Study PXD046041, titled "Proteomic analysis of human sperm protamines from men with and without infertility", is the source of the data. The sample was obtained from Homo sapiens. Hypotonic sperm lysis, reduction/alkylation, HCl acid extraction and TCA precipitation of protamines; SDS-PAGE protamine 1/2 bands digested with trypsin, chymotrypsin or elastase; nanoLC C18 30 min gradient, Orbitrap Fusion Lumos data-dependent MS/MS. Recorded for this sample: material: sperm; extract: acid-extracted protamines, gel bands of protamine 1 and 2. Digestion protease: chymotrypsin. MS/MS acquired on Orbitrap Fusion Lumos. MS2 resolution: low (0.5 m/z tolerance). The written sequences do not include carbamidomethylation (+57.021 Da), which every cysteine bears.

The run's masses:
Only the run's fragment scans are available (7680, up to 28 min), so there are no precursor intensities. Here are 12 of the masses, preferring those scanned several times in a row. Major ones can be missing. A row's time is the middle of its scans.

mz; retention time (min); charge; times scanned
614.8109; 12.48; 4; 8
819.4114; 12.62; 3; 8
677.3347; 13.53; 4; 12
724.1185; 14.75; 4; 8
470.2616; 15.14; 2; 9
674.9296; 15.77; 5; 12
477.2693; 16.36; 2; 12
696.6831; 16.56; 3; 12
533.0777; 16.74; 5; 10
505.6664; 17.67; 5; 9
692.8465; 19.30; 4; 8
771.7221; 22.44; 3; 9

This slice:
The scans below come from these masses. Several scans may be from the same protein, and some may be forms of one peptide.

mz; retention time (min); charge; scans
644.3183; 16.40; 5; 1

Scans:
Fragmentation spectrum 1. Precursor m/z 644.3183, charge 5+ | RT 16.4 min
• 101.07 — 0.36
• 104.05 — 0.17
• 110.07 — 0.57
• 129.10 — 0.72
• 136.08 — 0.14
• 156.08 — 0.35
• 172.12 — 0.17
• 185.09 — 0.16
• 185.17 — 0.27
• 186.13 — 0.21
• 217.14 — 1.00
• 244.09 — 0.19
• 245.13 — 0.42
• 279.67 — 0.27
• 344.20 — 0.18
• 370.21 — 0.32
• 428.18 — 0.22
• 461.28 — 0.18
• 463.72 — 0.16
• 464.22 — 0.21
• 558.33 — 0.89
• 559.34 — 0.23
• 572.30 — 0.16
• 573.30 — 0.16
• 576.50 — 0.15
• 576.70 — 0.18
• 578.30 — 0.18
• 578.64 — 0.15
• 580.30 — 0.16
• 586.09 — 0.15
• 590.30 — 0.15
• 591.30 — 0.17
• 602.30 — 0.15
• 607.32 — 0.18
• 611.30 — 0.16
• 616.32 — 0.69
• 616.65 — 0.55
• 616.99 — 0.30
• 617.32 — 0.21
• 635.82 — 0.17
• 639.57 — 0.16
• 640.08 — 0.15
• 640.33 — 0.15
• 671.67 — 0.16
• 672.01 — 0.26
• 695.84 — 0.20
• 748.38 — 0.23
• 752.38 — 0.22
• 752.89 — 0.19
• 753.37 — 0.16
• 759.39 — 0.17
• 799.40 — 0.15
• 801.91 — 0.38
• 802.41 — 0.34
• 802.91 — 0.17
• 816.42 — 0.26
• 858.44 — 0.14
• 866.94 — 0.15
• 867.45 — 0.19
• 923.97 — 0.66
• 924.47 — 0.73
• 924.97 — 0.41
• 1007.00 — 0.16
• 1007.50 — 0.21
Fragment assignments:
- imm H, 110.07
- y1-H2O, 129.10
- imm Y, 136.08
- b2, 244.09
- y4++, 279.67
- y3, 461.28
- y4, 558.33
- y4 isotope, 559.34
- y14+++, 590.30
Sequence: DQYCEQM[+15.9949]WHREKRRQRNKGGPKWK, probability 0.75

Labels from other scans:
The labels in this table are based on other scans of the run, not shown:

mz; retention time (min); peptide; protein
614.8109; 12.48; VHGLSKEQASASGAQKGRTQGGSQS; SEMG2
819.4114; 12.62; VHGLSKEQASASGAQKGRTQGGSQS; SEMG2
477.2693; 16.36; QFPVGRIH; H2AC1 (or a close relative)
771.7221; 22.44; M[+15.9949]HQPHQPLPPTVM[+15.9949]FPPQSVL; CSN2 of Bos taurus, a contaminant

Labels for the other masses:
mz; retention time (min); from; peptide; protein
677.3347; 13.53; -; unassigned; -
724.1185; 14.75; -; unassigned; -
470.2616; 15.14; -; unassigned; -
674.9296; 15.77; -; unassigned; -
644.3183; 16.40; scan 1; DQYCEQM[+15.9949]WHREKRRQRNKGGPKWK (uncertain); -
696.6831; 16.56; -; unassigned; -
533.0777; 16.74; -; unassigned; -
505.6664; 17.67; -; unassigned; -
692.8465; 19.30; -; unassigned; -